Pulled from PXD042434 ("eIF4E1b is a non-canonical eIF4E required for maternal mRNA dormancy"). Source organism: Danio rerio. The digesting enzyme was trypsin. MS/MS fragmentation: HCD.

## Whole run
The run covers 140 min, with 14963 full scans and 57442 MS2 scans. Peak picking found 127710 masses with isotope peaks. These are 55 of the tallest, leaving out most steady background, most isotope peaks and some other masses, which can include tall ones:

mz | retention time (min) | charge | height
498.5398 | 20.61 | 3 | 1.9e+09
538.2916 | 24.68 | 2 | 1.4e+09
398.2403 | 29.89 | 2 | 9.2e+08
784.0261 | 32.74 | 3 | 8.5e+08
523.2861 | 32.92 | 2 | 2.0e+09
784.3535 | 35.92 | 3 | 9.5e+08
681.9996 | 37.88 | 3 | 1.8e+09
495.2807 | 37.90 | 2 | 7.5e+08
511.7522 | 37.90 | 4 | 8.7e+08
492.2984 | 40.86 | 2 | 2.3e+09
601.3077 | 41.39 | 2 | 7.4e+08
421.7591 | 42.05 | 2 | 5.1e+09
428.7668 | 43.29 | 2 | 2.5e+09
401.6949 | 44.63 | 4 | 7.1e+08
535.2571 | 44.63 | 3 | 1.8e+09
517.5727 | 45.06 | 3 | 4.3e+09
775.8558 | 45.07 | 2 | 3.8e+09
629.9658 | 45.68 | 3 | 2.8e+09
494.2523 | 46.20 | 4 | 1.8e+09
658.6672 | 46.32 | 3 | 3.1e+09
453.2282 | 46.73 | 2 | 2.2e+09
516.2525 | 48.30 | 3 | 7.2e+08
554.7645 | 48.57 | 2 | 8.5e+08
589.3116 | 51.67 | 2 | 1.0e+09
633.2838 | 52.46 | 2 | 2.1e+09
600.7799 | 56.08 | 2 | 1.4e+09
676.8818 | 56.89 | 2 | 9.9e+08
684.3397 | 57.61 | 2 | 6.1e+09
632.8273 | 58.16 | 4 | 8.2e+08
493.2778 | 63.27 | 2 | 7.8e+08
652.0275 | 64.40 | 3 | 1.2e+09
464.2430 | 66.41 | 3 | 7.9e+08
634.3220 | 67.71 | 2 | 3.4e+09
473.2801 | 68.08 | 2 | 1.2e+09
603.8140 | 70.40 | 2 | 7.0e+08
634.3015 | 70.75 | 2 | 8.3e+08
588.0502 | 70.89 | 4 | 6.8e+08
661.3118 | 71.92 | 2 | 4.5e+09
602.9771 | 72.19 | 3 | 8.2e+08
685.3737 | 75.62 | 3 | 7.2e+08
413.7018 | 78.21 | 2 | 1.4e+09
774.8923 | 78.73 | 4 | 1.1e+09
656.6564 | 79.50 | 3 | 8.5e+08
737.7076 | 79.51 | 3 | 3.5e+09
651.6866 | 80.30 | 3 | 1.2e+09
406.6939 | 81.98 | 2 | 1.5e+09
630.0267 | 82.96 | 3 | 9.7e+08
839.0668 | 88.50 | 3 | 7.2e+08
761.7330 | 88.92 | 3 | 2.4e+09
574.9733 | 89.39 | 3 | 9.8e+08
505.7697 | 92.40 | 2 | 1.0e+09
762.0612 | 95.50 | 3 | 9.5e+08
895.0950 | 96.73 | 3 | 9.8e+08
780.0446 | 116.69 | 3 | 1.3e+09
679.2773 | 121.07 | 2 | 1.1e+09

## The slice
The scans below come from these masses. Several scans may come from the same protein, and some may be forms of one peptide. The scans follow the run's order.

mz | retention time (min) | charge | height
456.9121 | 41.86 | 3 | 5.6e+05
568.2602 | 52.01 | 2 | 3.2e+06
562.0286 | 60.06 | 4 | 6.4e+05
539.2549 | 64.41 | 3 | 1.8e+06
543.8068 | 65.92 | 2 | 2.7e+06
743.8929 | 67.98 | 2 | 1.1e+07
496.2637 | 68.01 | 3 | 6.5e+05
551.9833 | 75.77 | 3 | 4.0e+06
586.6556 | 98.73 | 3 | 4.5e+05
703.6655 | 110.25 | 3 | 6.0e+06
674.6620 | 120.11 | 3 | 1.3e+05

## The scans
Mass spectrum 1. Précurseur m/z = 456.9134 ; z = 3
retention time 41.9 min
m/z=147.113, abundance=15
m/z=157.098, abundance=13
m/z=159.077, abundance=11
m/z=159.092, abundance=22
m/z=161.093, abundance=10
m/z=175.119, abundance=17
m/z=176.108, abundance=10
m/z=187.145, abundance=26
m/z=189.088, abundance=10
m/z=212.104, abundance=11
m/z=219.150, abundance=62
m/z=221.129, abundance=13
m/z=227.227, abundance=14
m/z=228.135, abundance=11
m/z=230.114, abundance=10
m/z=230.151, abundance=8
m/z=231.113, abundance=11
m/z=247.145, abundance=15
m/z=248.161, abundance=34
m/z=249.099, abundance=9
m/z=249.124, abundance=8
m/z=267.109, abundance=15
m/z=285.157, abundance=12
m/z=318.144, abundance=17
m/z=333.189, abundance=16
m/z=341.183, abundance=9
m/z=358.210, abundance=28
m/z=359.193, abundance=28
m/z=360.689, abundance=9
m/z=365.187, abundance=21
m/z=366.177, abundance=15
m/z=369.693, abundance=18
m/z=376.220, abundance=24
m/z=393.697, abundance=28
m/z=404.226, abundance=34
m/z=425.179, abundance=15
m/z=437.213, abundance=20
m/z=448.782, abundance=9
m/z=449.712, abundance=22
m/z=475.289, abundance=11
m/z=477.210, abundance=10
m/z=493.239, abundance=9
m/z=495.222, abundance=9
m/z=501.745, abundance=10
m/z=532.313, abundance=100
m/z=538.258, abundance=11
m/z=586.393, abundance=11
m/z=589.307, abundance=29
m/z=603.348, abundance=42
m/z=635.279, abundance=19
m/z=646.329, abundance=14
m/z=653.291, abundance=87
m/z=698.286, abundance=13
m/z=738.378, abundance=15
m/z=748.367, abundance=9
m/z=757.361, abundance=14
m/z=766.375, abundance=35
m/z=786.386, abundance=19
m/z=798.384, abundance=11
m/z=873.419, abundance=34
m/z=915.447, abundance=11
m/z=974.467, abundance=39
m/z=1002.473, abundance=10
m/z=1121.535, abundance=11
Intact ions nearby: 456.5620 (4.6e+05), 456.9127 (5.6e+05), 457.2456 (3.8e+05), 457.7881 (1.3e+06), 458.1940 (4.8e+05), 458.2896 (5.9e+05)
Rank 1: GTEHLDLAGVQTK - good, 90%
Source protein: PPFIA-binding protein 1a (ppfibp1a, A0A0J9YJ57)
Interpreted peaks:
mz,ion
147.11,y1
248.16,y2
376.22,y3
475.29,y4
532.31,y5
603.35,y6
159.08,b2
425.18,b4
538.26,b5
653.29,b6
766.38,b7
230.15,y2-H2O
358.21,y3-H2O
359.19,y3-NH3
635.28,b6-H2O
318.14,b6-H2O++
748.37,b7-H2O
738.38,a7
228.14,int AGV
285.16,int GVQ
366.18,int HLD
495.22,int EHLD

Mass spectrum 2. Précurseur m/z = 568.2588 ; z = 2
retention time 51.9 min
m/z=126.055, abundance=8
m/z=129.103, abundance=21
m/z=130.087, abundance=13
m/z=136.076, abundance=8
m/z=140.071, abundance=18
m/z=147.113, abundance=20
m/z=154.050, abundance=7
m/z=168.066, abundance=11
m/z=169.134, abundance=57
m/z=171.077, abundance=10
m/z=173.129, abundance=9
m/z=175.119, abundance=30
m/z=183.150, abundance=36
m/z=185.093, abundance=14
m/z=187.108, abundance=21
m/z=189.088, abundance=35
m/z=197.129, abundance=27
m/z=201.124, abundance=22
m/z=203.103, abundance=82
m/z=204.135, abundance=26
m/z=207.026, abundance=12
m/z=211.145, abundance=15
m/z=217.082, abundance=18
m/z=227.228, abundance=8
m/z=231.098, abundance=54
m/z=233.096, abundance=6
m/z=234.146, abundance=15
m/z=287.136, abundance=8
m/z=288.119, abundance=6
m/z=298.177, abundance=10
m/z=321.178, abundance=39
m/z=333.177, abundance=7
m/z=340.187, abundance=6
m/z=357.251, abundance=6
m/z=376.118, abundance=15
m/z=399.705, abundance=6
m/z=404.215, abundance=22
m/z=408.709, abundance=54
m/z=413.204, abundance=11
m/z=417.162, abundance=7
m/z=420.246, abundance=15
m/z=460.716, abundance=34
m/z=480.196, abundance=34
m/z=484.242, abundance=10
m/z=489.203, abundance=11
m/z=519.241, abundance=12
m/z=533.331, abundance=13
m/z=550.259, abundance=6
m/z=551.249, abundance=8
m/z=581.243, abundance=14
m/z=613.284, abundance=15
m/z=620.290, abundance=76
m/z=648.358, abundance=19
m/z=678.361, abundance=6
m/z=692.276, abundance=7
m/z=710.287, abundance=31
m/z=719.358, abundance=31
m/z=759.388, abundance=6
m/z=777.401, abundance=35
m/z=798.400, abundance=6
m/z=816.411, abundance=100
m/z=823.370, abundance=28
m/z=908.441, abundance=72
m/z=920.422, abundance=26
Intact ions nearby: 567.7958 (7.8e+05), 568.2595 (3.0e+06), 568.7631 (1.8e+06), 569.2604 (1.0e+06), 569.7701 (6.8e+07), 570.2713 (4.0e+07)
Rank 1: C[+45.9877]GIPVTDAEGK - good, 90%
Source protein: Sidoreflexin (sfxn3, A1L257)
Interpreted peaks:
mz,ion
147.11,y1
204.14,y2
333.18,y3
404.22,y4
519.24,y5
620.29,y6
719.36,y7
816.41,y8
408.71,y8++
207.03,b2
417.16,b4
129.10,y1-H2O
130.09,y1-NH3
187.11,y2-NH3
798.40,y8-H2O
399.71,y8-H2O++
288.12,int TDA
298.18,int PVT
413.20,int PVTD
484.24,int PVTDA
613.28,int PVTDAE

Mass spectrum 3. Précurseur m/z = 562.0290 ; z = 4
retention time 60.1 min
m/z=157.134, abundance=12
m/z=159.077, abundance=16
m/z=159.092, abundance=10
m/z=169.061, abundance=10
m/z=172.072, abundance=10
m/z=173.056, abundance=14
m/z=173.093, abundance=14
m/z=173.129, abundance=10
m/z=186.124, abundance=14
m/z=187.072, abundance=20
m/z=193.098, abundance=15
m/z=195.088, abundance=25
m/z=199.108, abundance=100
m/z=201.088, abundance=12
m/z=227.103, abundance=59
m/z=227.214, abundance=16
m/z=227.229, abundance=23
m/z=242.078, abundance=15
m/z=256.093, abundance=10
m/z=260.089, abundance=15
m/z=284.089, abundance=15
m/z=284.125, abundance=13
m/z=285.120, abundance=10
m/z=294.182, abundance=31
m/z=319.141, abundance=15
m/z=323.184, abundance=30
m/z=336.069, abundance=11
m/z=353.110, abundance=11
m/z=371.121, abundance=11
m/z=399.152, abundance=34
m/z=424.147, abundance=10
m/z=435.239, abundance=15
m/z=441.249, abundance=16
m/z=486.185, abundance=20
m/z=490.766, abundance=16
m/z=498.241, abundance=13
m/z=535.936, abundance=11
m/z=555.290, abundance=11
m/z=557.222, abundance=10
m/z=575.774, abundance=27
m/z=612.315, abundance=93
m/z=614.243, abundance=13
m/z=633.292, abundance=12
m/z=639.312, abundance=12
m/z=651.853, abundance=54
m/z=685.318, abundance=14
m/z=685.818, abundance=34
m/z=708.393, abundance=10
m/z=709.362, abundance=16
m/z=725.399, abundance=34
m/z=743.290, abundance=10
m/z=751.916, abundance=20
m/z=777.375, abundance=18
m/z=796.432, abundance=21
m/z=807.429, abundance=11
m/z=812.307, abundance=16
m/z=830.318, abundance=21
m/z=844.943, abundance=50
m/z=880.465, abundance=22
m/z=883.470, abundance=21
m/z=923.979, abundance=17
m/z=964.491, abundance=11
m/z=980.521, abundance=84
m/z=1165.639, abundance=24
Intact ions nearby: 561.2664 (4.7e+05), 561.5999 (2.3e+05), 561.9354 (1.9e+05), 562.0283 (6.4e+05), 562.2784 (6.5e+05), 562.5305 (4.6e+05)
Rank 1: PEGDSAGESIHGKPSAIGNFFK - firm, 99%
Source protein: Protein RER1 (rer1, Q6PE45)
Interpreted peaks:
mz,ion
294.18,y2
441.25,y3
555.29,y4
612.32,y5
725.40,y6
796.43,y7
883.47,y8
980.52,y9
490.77,y9++
1165.64,y11
651.85,y12++
708.39,y13++
751.92,y14++
844.94,y16++
880.47,y17++
923.98,y18++
227.10,b2
284.13,b3
399.15,b4
486.19,b5
557.22,b6
614.24,b7
743.29,b8
830.32,b9
633.29,b13++
807.43,y15-H2O++
812.31,b9-H2O
199.11,a2
159.08,int SA
169.06,int EG-H2O
172.07,int GN
173.06,int GD
186.12,int GK
187.07,int EG
195.09,int HG
242.08,int GDS-H2O
260.09,int GDS
319.14,int GNF
323.18,int HGK

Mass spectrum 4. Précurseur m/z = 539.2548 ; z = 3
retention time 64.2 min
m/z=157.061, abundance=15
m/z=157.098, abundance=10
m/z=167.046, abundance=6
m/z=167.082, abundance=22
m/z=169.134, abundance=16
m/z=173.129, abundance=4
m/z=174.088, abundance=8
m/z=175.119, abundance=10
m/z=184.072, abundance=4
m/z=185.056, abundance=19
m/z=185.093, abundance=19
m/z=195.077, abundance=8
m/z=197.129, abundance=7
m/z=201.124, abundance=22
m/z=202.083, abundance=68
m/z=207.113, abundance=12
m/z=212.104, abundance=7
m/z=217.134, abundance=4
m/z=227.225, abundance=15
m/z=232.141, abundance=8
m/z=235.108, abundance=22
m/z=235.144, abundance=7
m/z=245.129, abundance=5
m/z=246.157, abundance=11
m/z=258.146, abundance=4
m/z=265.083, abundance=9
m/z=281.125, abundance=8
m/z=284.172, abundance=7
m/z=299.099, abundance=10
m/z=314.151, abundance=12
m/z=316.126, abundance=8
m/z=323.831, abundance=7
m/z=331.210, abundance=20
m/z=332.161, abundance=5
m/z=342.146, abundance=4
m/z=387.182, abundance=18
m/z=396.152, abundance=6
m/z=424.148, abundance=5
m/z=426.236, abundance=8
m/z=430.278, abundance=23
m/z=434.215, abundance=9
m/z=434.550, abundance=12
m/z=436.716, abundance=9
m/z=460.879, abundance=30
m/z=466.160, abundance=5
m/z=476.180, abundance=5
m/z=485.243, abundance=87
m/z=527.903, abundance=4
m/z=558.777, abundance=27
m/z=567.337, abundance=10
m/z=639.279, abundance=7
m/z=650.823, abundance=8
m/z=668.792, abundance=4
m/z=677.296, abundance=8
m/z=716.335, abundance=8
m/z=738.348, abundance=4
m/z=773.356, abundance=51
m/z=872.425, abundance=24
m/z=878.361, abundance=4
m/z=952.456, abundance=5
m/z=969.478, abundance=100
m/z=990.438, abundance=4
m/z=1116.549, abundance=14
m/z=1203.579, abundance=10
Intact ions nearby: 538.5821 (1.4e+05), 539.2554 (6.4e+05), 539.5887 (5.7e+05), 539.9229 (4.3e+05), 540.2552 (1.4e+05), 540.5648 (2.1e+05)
Rank 1: SNNPSFPVGC[+45.9877]HVVGR - good, 90%
Source protein: Prostaglandin reductase 1 (ptgr1.1, Q5PRB9)
Interpreted peaks:
mz,ion
175.12,y1
232.14,y2
331.21,y3
430.28,y4
567.34,y5
284.17,y5++
716.34,y6
773.36,y7
387.18,y7++
872.43,y8
436.72,y8++
969.48,y9
485.24,y9++
1116.55,y10
558.78,y10++
1203.58,y11
650.82,y12++
434.22,y12+++
202.08,b2
316.13,b3
952.46,y9-NH3
184.07,b2-H2O
185.06,b2-NH3
299.10,b3-NH3
396.15,b4-NH3
174.09,a2
157.10,int VG
167.08,int PS-H2O
169.13,int PV-CO
185.09,int PS
197.13,int PV
207.11,int SF-CO
212.10,int NP
217.13,int FP-CO
235.11,int SF
245.13,int FP
314.15,int PSF-H2O
332.16,int PSF
639.28,int PVGC[+45.9877]HV
434.55,y12+++ isotope

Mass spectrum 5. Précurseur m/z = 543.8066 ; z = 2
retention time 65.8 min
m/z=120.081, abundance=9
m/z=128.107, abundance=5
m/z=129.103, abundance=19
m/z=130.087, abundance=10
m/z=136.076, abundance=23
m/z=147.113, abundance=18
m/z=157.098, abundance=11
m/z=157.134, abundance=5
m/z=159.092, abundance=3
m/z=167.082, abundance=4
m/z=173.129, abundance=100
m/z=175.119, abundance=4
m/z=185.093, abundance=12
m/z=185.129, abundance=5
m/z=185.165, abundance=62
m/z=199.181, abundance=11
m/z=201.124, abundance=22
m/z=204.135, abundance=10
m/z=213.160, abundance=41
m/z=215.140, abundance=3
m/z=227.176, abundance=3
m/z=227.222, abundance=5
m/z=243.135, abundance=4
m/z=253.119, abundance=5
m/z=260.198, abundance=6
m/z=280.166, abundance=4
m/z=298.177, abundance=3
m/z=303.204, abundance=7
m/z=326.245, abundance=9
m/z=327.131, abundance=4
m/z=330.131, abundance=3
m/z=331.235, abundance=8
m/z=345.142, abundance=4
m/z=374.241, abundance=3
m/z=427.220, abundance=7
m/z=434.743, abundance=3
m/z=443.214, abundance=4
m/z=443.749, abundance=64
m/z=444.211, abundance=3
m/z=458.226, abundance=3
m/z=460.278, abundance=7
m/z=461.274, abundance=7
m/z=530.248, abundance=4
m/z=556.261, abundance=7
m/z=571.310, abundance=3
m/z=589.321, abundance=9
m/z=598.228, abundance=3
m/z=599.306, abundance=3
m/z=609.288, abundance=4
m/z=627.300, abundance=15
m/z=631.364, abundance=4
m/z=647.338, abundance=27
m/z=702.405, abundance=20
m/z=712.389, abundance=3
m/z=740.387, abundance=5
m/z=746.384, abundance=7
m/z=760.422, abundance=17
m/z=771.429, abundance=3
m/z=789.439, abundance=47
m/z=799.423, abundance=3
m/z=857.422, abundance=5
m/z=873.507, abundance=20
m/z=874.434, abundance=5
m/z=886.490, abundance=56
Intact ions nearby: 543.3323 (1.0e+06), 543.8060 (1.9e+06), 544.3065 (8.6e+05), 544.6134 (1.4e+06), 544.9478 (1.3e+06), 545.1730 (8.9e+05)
Rank 1: TVPSLEEALK - firm, 99%
Source protein: Prostaglandin reductase 1 (ptgr1.1, Q5PRB9)
Interpreted peaks:
mz,ion
147.11,y1
260.20,y2
331.24,y3
460.28,y4
589.32,y5
702.41,y6
789.44,y7
886.49,y8
443.75,y8++
201.12,b2
298.18,b3
129.10,y1-H2O
130.09,y1-NH3
571.31,y5-H2O
771.43,y7-H2O
434.74,y8-H2O++
280.17,b3-H2O
173.13,a2
157.10,int PS-CO
157.13,int AL-CO
167.08,int PS-H2O
185.09,int PS
185.13,int AL
215.14,int LE-CO
243.14,int LE
330.13,int EEA
427.22,int PSLE
443.21,int LEEA
556.26,int PSLEE
627.30,int PSLEEA
Probably co-isolated: LVLLGESAVGK, charge 2, m/z 543.33; its peaks: y2 204.14, b2 213.16, y3 303.20, b3 326.25, y4 374.24, y5 461.27, y7 647.34, y8 760.42, y9 873.51

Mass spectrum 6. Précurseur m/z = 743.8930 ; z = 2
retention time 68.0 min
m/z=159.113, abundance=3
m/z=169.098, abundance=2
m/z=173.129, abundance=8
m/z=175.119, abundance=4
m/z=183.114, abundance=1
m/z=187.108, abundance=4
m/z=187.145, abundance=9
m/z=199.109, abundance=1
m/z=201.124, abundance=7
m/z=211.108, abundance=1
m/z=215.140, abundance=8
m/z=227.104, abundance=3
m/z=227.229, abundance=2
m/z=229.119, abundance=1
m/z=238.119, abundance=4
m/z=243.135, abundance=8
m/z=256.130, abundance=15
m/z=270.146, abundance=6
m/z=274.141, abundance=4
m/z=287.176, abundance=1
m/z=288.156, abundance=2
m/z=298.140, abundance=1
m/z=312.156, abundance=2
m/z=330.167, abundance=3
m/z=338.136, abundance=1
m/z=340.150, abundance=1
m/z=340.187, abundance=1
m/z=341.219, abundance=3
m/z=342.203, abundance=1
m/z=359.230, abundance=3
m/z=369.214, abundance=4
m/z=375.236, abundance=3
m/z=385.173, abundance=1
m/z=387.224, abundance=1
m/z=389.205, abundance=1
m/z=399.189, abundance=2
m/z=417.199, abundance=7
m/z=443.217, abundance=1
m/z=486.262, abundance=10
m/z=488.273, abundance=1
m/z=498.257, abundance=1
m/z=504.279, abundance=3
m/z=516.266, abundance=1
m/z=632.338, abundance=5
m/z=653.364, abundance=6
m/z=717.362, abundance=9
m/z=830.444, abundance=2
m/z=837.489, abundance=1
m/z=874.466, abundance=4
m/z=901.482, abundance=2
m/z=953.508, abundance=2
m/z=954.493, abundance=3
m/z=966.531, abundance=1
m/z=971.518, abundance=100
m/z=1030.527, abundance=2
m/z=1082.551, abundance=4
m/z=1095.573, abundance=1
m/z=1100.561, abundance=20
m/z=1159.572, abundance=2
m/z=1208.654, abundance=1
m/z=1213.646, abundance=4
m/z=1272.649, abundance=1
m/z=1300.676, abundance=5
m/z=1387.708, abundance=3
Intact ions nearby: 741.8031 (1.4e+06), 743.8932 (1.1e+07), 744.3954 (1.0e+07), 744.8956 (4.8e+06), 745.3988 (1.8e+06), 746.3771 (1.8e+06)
Rank 1: VSSLEPELQESIR - firm, 99%
Source protein: Sidoreflexin (sfxn3, A1L257)
Interpreted peaks:
mz,ion
175.12,y1
375.24,y3
504.28,y4
632.34,y5
874.47,y7
971.52,y8
486.26,y8++
1100.56,y9
1213.65,y10
1300.68,y11
1387.71,y12
187.11,b2
274.14,b3
387.22,b4
516.27,b5
953.51,y8-H2O
954.49,y8-NH3
1082.55,y9-H2O
169.10,b2-H2O
256.13,b3-H2O
369.21,b4-H2O
498.26,b5-H2O
159.11,a2
359.23,a4
488.27,a5
173.13,int SL-CO
183.11,int SL-H2O
199.11,int EP-CO
201.12,int SL
215.14,int LE-CO
227.10,int EP
243.14,int LE
270.15,int SSL-H2O
288.16,int SSL
312.16,int SLE-H2O
330.17,int SLE
340.19,int LEP
417.20,int SSLE

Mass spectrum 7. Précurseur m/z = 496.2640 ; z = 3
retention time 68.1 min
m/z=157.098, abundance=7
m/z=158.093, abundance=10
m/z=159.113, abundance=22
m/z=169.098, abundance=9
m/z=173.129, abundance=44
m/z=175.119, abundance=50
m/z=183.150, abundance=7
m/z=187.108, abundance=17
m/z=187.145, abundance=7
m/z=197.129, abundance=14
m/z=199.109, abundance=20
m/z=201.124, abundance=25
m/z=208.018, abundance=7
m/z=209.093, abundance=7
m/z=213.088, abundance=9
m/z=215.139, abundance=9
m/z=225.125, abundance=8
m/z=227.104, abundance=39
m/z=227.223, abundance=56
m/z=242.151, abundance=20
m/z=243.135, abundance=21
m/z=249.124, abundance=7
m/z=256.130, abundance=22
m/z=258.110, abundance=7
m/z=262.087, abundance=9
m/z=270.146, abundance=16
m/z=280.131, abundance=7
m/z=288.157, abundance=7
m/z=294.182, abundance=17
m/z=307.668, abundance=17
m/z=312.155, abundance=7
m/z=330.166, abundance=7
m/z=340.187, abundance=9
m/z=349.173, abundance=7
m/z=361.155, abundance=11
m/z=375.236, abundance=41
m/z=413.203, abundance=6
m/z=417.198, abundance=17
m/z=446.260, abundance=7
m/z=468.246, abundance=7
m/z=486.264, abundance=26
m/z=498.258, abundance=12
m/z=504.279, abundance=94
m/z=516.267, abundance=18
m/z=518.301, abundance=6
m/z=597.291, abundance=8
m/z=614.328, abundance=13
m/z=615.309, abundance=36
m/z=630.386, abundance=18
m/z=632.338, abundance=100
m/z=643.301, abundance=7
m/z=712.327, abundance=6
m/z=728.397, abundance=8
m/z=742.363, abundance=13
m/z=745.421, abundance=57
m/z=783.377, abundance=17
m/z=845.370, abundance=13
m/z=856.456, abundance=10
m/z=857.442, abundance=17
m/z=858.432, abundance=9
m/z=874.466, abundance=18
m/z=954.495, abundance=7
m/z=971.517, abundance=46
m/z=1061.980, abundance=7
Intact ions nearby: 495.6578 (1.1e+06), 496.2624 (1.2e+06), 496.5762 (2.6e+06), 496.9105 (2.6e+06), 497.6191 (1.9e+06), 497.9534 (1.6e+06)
The same neutral mass as scan 6, in a different charge state and at about the same time. Recurring here: scan 6's b5, y1, y3, y4, y5, y7, y8 and y8++.
Rank 1: VSSLEPELQESIR - firm, 99%
Source protein: Sidoreflexin (sfxn3, A1L257)
Interpreted peaks:
mz,ion
175.12,y1
375.24,y3
504.28,y4
632.34,y5
745.42,y6
874.47,y7
971.52,y8
486.26,y8++
187.11,b2
516.27,b5
742.36,b7
158.09,y1-NH3
614.33,y5-H2O
615.31,y5-NH3
307.67,y5-H2O++
728.40,y6-NH3
856.46,y7-H2O
857.44,y7-NH3
954.50,y8-NH3
169.10,b2-H2O
256.13,b3-H2O
498.26,b5-H2O
159.11,a2
173.13,int SL-CO
199.11,int EP-CO
201.12,int SL
209.09,int EP-H2O
215.14,int LE-CO
225.13,int LE-H2O
227.10,int EP
242.15,int LQ
243.14,int LE
258.11,int QE
270.15,int SSL-H2O
288.16,int SSL
312.16,int SLE-H2O
330.17,int SLE
340.19,int LEP
417.20,int SSLE
468.25,int PELQ
597.29,int PELQE

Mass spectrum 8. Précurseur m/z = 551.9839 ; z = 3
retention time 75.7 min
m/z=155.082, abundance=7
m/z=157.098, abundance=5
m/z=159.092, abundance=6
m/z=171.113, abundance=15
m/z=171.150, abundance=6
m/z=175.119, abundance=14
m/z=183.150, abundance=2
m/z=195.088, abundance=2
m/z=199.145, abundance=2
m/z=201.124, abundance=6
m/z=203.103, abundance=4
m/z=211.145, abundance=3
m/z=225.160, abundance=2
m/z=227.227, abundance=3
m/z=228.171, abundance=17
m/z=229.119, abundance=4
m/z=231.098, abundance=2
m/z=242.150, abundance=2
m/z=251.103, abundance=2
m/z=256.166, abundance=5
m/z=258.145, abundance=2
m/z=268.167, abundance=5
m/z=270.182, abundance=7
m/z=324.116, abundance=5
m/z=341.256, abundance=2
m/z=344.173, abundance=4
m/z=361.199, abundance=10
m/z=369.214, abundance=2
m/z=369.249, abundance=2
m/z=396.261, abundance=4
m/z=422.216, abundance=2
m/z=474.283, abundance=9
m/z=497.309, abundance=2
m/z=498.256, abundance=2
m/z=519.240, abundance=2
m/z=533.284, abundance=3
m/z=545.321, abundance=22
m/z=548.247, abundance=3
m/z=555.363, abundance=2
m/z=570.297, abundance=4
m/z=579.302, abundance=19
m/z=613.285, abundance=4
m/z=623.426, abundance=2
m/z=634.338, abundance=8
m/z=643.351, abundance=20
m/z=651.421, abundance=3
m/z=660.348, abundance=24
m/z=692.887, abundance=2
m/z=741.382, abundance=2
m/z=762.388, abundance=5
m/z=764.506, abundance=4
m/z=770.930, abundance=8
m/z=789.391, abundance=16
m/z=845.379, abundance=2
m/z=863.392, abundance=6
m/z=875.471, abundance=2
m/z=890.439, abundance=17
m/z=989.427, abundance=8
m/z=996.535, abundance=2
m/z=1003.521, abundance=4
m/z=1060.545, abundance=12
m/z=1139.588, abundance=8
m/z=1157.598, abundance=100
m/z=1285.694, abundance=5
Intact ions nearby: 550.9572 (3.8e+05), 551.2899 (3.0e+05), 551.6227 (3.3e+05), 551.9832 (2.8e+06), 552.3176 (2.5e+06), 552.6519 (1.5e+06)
Rank 1: LGVVKPGLTEDALWR - firm, 99%
Source protein: Sidoreflexin (sfxn3, A1L257)
Interpreted peaks:
mz,ion
175.12,y1
361.20,y2
474.28,y3
545.32,y4
660.35,y5
789.39,y6
890.44,y7
1003.52,y8
1060.55,y9
1157.60,y10
579.30,y10++
1285.69,y11
643.35,y11++
692.89,y12++
770.93,y14++
171.11,b2
270.18,b3
369.25,b4
651.42,b7
764.51,b8
344.17,y2-NH3
1139.59,y10-H2O
570.30,y10-H2O++
341.26,a4
623.43,a7
155.08,int PG
157.10,int GV
171.15,int VV-CO
199.15,int VV
203.10,int TE-CO
228.17,int VK
231.10,int TE
256.17,int GVV
268.17,int PGL
369.21,int PGLT
396.26,int KPGL
498.26,int PGLTE
613.29,int PGLTED
159.09,imm. W

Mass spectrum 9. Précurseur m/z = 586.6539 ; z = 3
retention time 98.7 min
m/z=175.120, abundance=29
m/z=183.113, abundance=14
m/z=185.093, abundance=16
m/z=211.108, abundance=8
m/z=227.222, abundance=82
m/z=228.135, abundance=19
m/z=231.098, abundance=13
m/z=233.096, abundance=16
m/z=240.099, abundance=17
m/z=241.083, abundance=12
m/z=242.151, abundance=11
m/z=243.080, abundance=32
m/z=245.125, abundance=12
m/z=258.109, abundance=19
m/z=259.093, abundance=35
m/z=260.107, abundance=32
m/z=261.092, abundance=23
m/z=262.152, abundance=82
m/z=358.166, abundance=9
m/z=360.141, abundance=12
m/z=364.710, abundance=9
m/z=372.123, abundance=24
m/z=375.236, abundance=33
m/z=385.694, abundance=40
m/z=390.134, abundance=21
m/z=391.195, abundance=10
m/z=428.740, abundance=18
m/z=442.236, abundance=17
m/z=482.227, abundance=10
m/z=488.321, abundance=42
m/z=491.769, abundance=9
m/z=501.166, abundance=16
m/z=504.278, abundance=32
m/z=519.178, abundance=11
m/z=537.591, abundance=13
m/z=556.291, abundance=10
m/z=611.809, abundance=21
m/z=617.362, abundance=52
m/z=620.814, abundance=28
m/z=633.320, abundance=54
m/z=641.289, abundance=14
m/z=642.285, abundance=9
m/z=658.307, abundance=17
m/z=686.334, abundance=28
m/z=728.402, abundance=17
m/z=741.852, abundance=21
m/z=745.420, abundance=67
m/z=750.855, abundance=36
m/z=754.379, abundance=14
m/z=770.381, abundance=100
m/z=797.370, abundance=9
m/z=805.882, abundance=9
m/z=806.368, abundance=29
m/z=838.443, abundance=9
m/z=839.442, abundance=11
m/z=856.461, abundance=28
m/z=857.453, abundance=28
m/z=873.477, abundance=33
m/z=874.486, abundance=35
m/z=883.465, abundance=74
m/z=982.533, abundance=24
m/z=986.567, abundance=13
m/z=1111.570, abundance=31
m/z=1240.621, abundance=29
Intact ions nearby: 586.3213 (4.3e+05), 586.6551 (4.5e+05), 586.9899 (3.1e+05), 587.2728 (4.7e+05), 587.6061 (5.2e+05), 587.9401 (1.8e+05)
Rank 1: LNATEELLQQELLSR as its M+1 isotope - firm, 99%
Source protein: PPFIA-binding protein 1a (ppfibp1a, A0A0J9YJ57)
Interpreted peaks:
mz,ion
175.12,y1
262.15,y2
375.24,y3
488.32,y4
617.36,y5
745.42,y6
873.48,y7
986.57,y8
228.14,b2
658.31,b6
245.13,y2-NH3
728.40,y6-NH3
856.46,y7-NH3
211.11,b2-NH3
360.14,int TEE
874.49,y7 isotope

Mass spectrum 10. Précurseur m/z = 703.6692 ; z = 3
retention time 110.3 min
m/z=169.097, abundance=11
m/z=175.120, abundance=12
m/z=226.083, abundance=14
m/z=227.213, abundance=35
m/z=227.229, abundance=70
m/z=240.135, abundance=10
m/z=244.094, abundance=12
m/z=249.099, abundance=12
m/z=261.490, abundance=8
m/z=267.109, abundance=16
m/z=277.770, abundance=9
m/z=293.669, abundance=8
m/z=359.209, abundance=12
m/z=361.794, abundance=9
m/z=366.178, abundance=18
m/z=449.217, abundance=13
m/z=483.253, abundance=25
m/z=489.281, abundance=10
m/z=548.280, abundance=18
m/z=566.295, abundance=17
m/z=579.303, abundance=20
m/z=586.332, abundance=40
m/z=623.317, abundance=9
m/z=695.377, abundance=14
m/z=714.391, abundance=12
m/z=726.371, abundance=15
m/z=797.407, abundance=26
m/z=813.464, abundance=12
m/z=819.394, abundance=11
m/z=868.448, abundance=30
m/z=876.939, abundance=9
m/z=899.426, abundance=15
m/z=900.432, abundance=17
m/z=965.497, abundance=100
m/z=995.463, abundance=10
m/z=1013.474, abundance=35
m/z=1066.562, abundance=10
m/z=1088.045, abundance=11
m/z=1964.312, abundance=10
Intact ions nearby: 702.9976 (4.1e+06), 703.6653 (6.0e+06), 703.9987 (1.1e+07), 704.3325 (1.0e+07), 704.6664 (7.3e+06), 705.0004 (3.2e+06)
Rank 1: EHVTVGFENMPAAFMGMLK - firm, 99%
Source protein: Prostaglandin reductase 1 (ptgr1.1, Q5PRB9)
Interpreted peaks:
mz,ion
579.30,y5
726.37,y6
797.41,y7
868.45,y8
965.50,y9
483.25,y9++
267.11,b2
366.18,b3
566.30,b5
623.32,b6
899.43,b8
1013.47,b9
249.10,b2-H2O
449.22,b4-H2O
548.28,b5-H2O
995.46,b9-H2O
169.10,int PA
226.08,int EN-H2O
240.14,int PAA
244.09,int EN
900.43,b8 isotope

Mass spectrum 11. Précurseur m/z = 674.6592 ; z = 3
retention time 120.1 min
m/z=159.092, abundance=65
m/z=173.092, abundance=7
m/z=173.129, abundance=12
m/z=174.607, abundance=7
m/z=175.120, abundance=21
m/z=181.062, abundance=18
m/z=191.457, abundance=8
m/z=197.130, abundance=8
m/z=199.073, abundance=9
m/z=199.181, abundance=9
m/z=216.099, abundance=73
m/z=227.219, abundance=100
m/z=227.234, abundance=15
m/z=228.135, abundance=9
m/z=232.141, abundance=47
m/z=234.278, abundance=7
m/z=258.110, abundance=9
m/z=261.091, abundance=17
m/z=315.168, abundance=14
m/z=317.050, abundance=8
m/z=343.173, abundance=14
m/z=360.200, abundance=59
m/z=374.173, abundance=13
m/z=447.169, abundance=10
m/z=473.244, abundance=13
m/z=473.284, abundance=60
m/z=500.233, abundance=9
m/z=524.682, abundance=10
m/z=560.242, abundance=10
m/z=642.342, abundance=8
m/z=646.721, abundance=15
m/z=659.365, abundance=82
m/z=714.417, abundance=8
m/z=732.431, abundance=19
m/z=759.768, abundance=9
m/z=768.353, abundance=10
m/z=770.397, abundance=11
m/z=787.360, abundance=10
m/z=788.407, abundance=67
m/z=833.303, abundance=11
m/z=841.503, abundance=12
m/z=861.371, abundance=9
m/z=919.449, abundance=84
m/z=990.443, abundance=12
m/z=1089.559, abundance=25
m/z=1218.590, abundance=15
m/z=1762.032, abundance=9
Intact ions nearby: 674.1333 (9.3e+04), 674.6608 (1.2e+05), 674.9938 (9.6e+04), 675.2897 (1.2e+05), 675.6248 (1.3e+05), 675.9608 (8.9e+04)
Rank 1: SQVSETTAEGLMEWLQGR - firm, 99%
Source protein: PPFIA-binding protein 1a (ppfibp1a, A0A0J9YJ57)
Interpreted peaks:
mz,ion
175.12,y1
232.14,y2
360.20,y3
473.28,y4
659.37,y5
788.41,y6
919.45,y7
1089.56,y9
1218.59,y10
216.10,b2
315.17,b3
990.44,b10
343.17,y3-NH3
642.34,y5-NH3
770.40,y6-H2O
199.07,b2-NH3
173.09,int TA
228.14,int QV
258.11,int AEG
261.09,int ME
374.17,int LME
447.17,int MEW
159.09,imm. W

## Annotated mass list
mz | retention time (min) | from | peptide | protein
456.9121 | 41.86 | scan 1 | GTEHLDLAGVQTK | ppfibp1a
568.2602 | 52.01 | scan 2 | C[+45.9877]GIPVTDAEGK | sfxn3
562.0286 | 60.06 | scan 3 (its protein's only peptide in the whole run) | PEGDSAGESIHGKPSAIGNFFK | rer1 (rests on one peptide)
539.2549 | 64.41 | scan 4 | SNNPSFPVGC[+45.9877]HVVGR | ptgr1.1
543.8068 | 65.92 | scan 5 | TVPSLEEALK | ptgr1.1
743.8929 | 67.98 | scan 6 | VSSLEPELQESIR | sfxn3
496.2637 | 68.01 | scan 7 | VSSLEPELQESIR | sfxn3
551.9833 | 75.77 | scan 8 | LGVVKPGLTEDALWR | sfxn3
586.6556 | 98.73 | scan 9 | LNATEELLQQELLSR as its M+1 isotope | ppfibp1a
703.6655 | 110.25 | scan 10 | EHVTVGFENMPAAFMGMLK | ptgr1.1
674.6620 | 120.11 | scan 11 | SQVSETTAEGLMEWLQGR | ppfibp1a

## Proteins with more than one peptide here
- Scans 1, 9 and 11: 3 peptides of PPFIA-binding protein 1a (ppfibp1a, A0A0J9YJ57). These scans cover residues 72-89, 149-163 and 439-451 of its 880 residues.
- Scans 2, 6, 7 and 8: 3 peptides of Sidoreflexin (sfxn3, A1L257). These scans cover residues 56-70, 203-213 and 295-307 of its 322 residues.
- Scans 4, 5 and 10: 3 peptides of Prostaglandin reductase 1 (ptgr1.1, Q5PRB9). These scans cover residues 75-89, 196-205 and 300-318 of its 329 residues.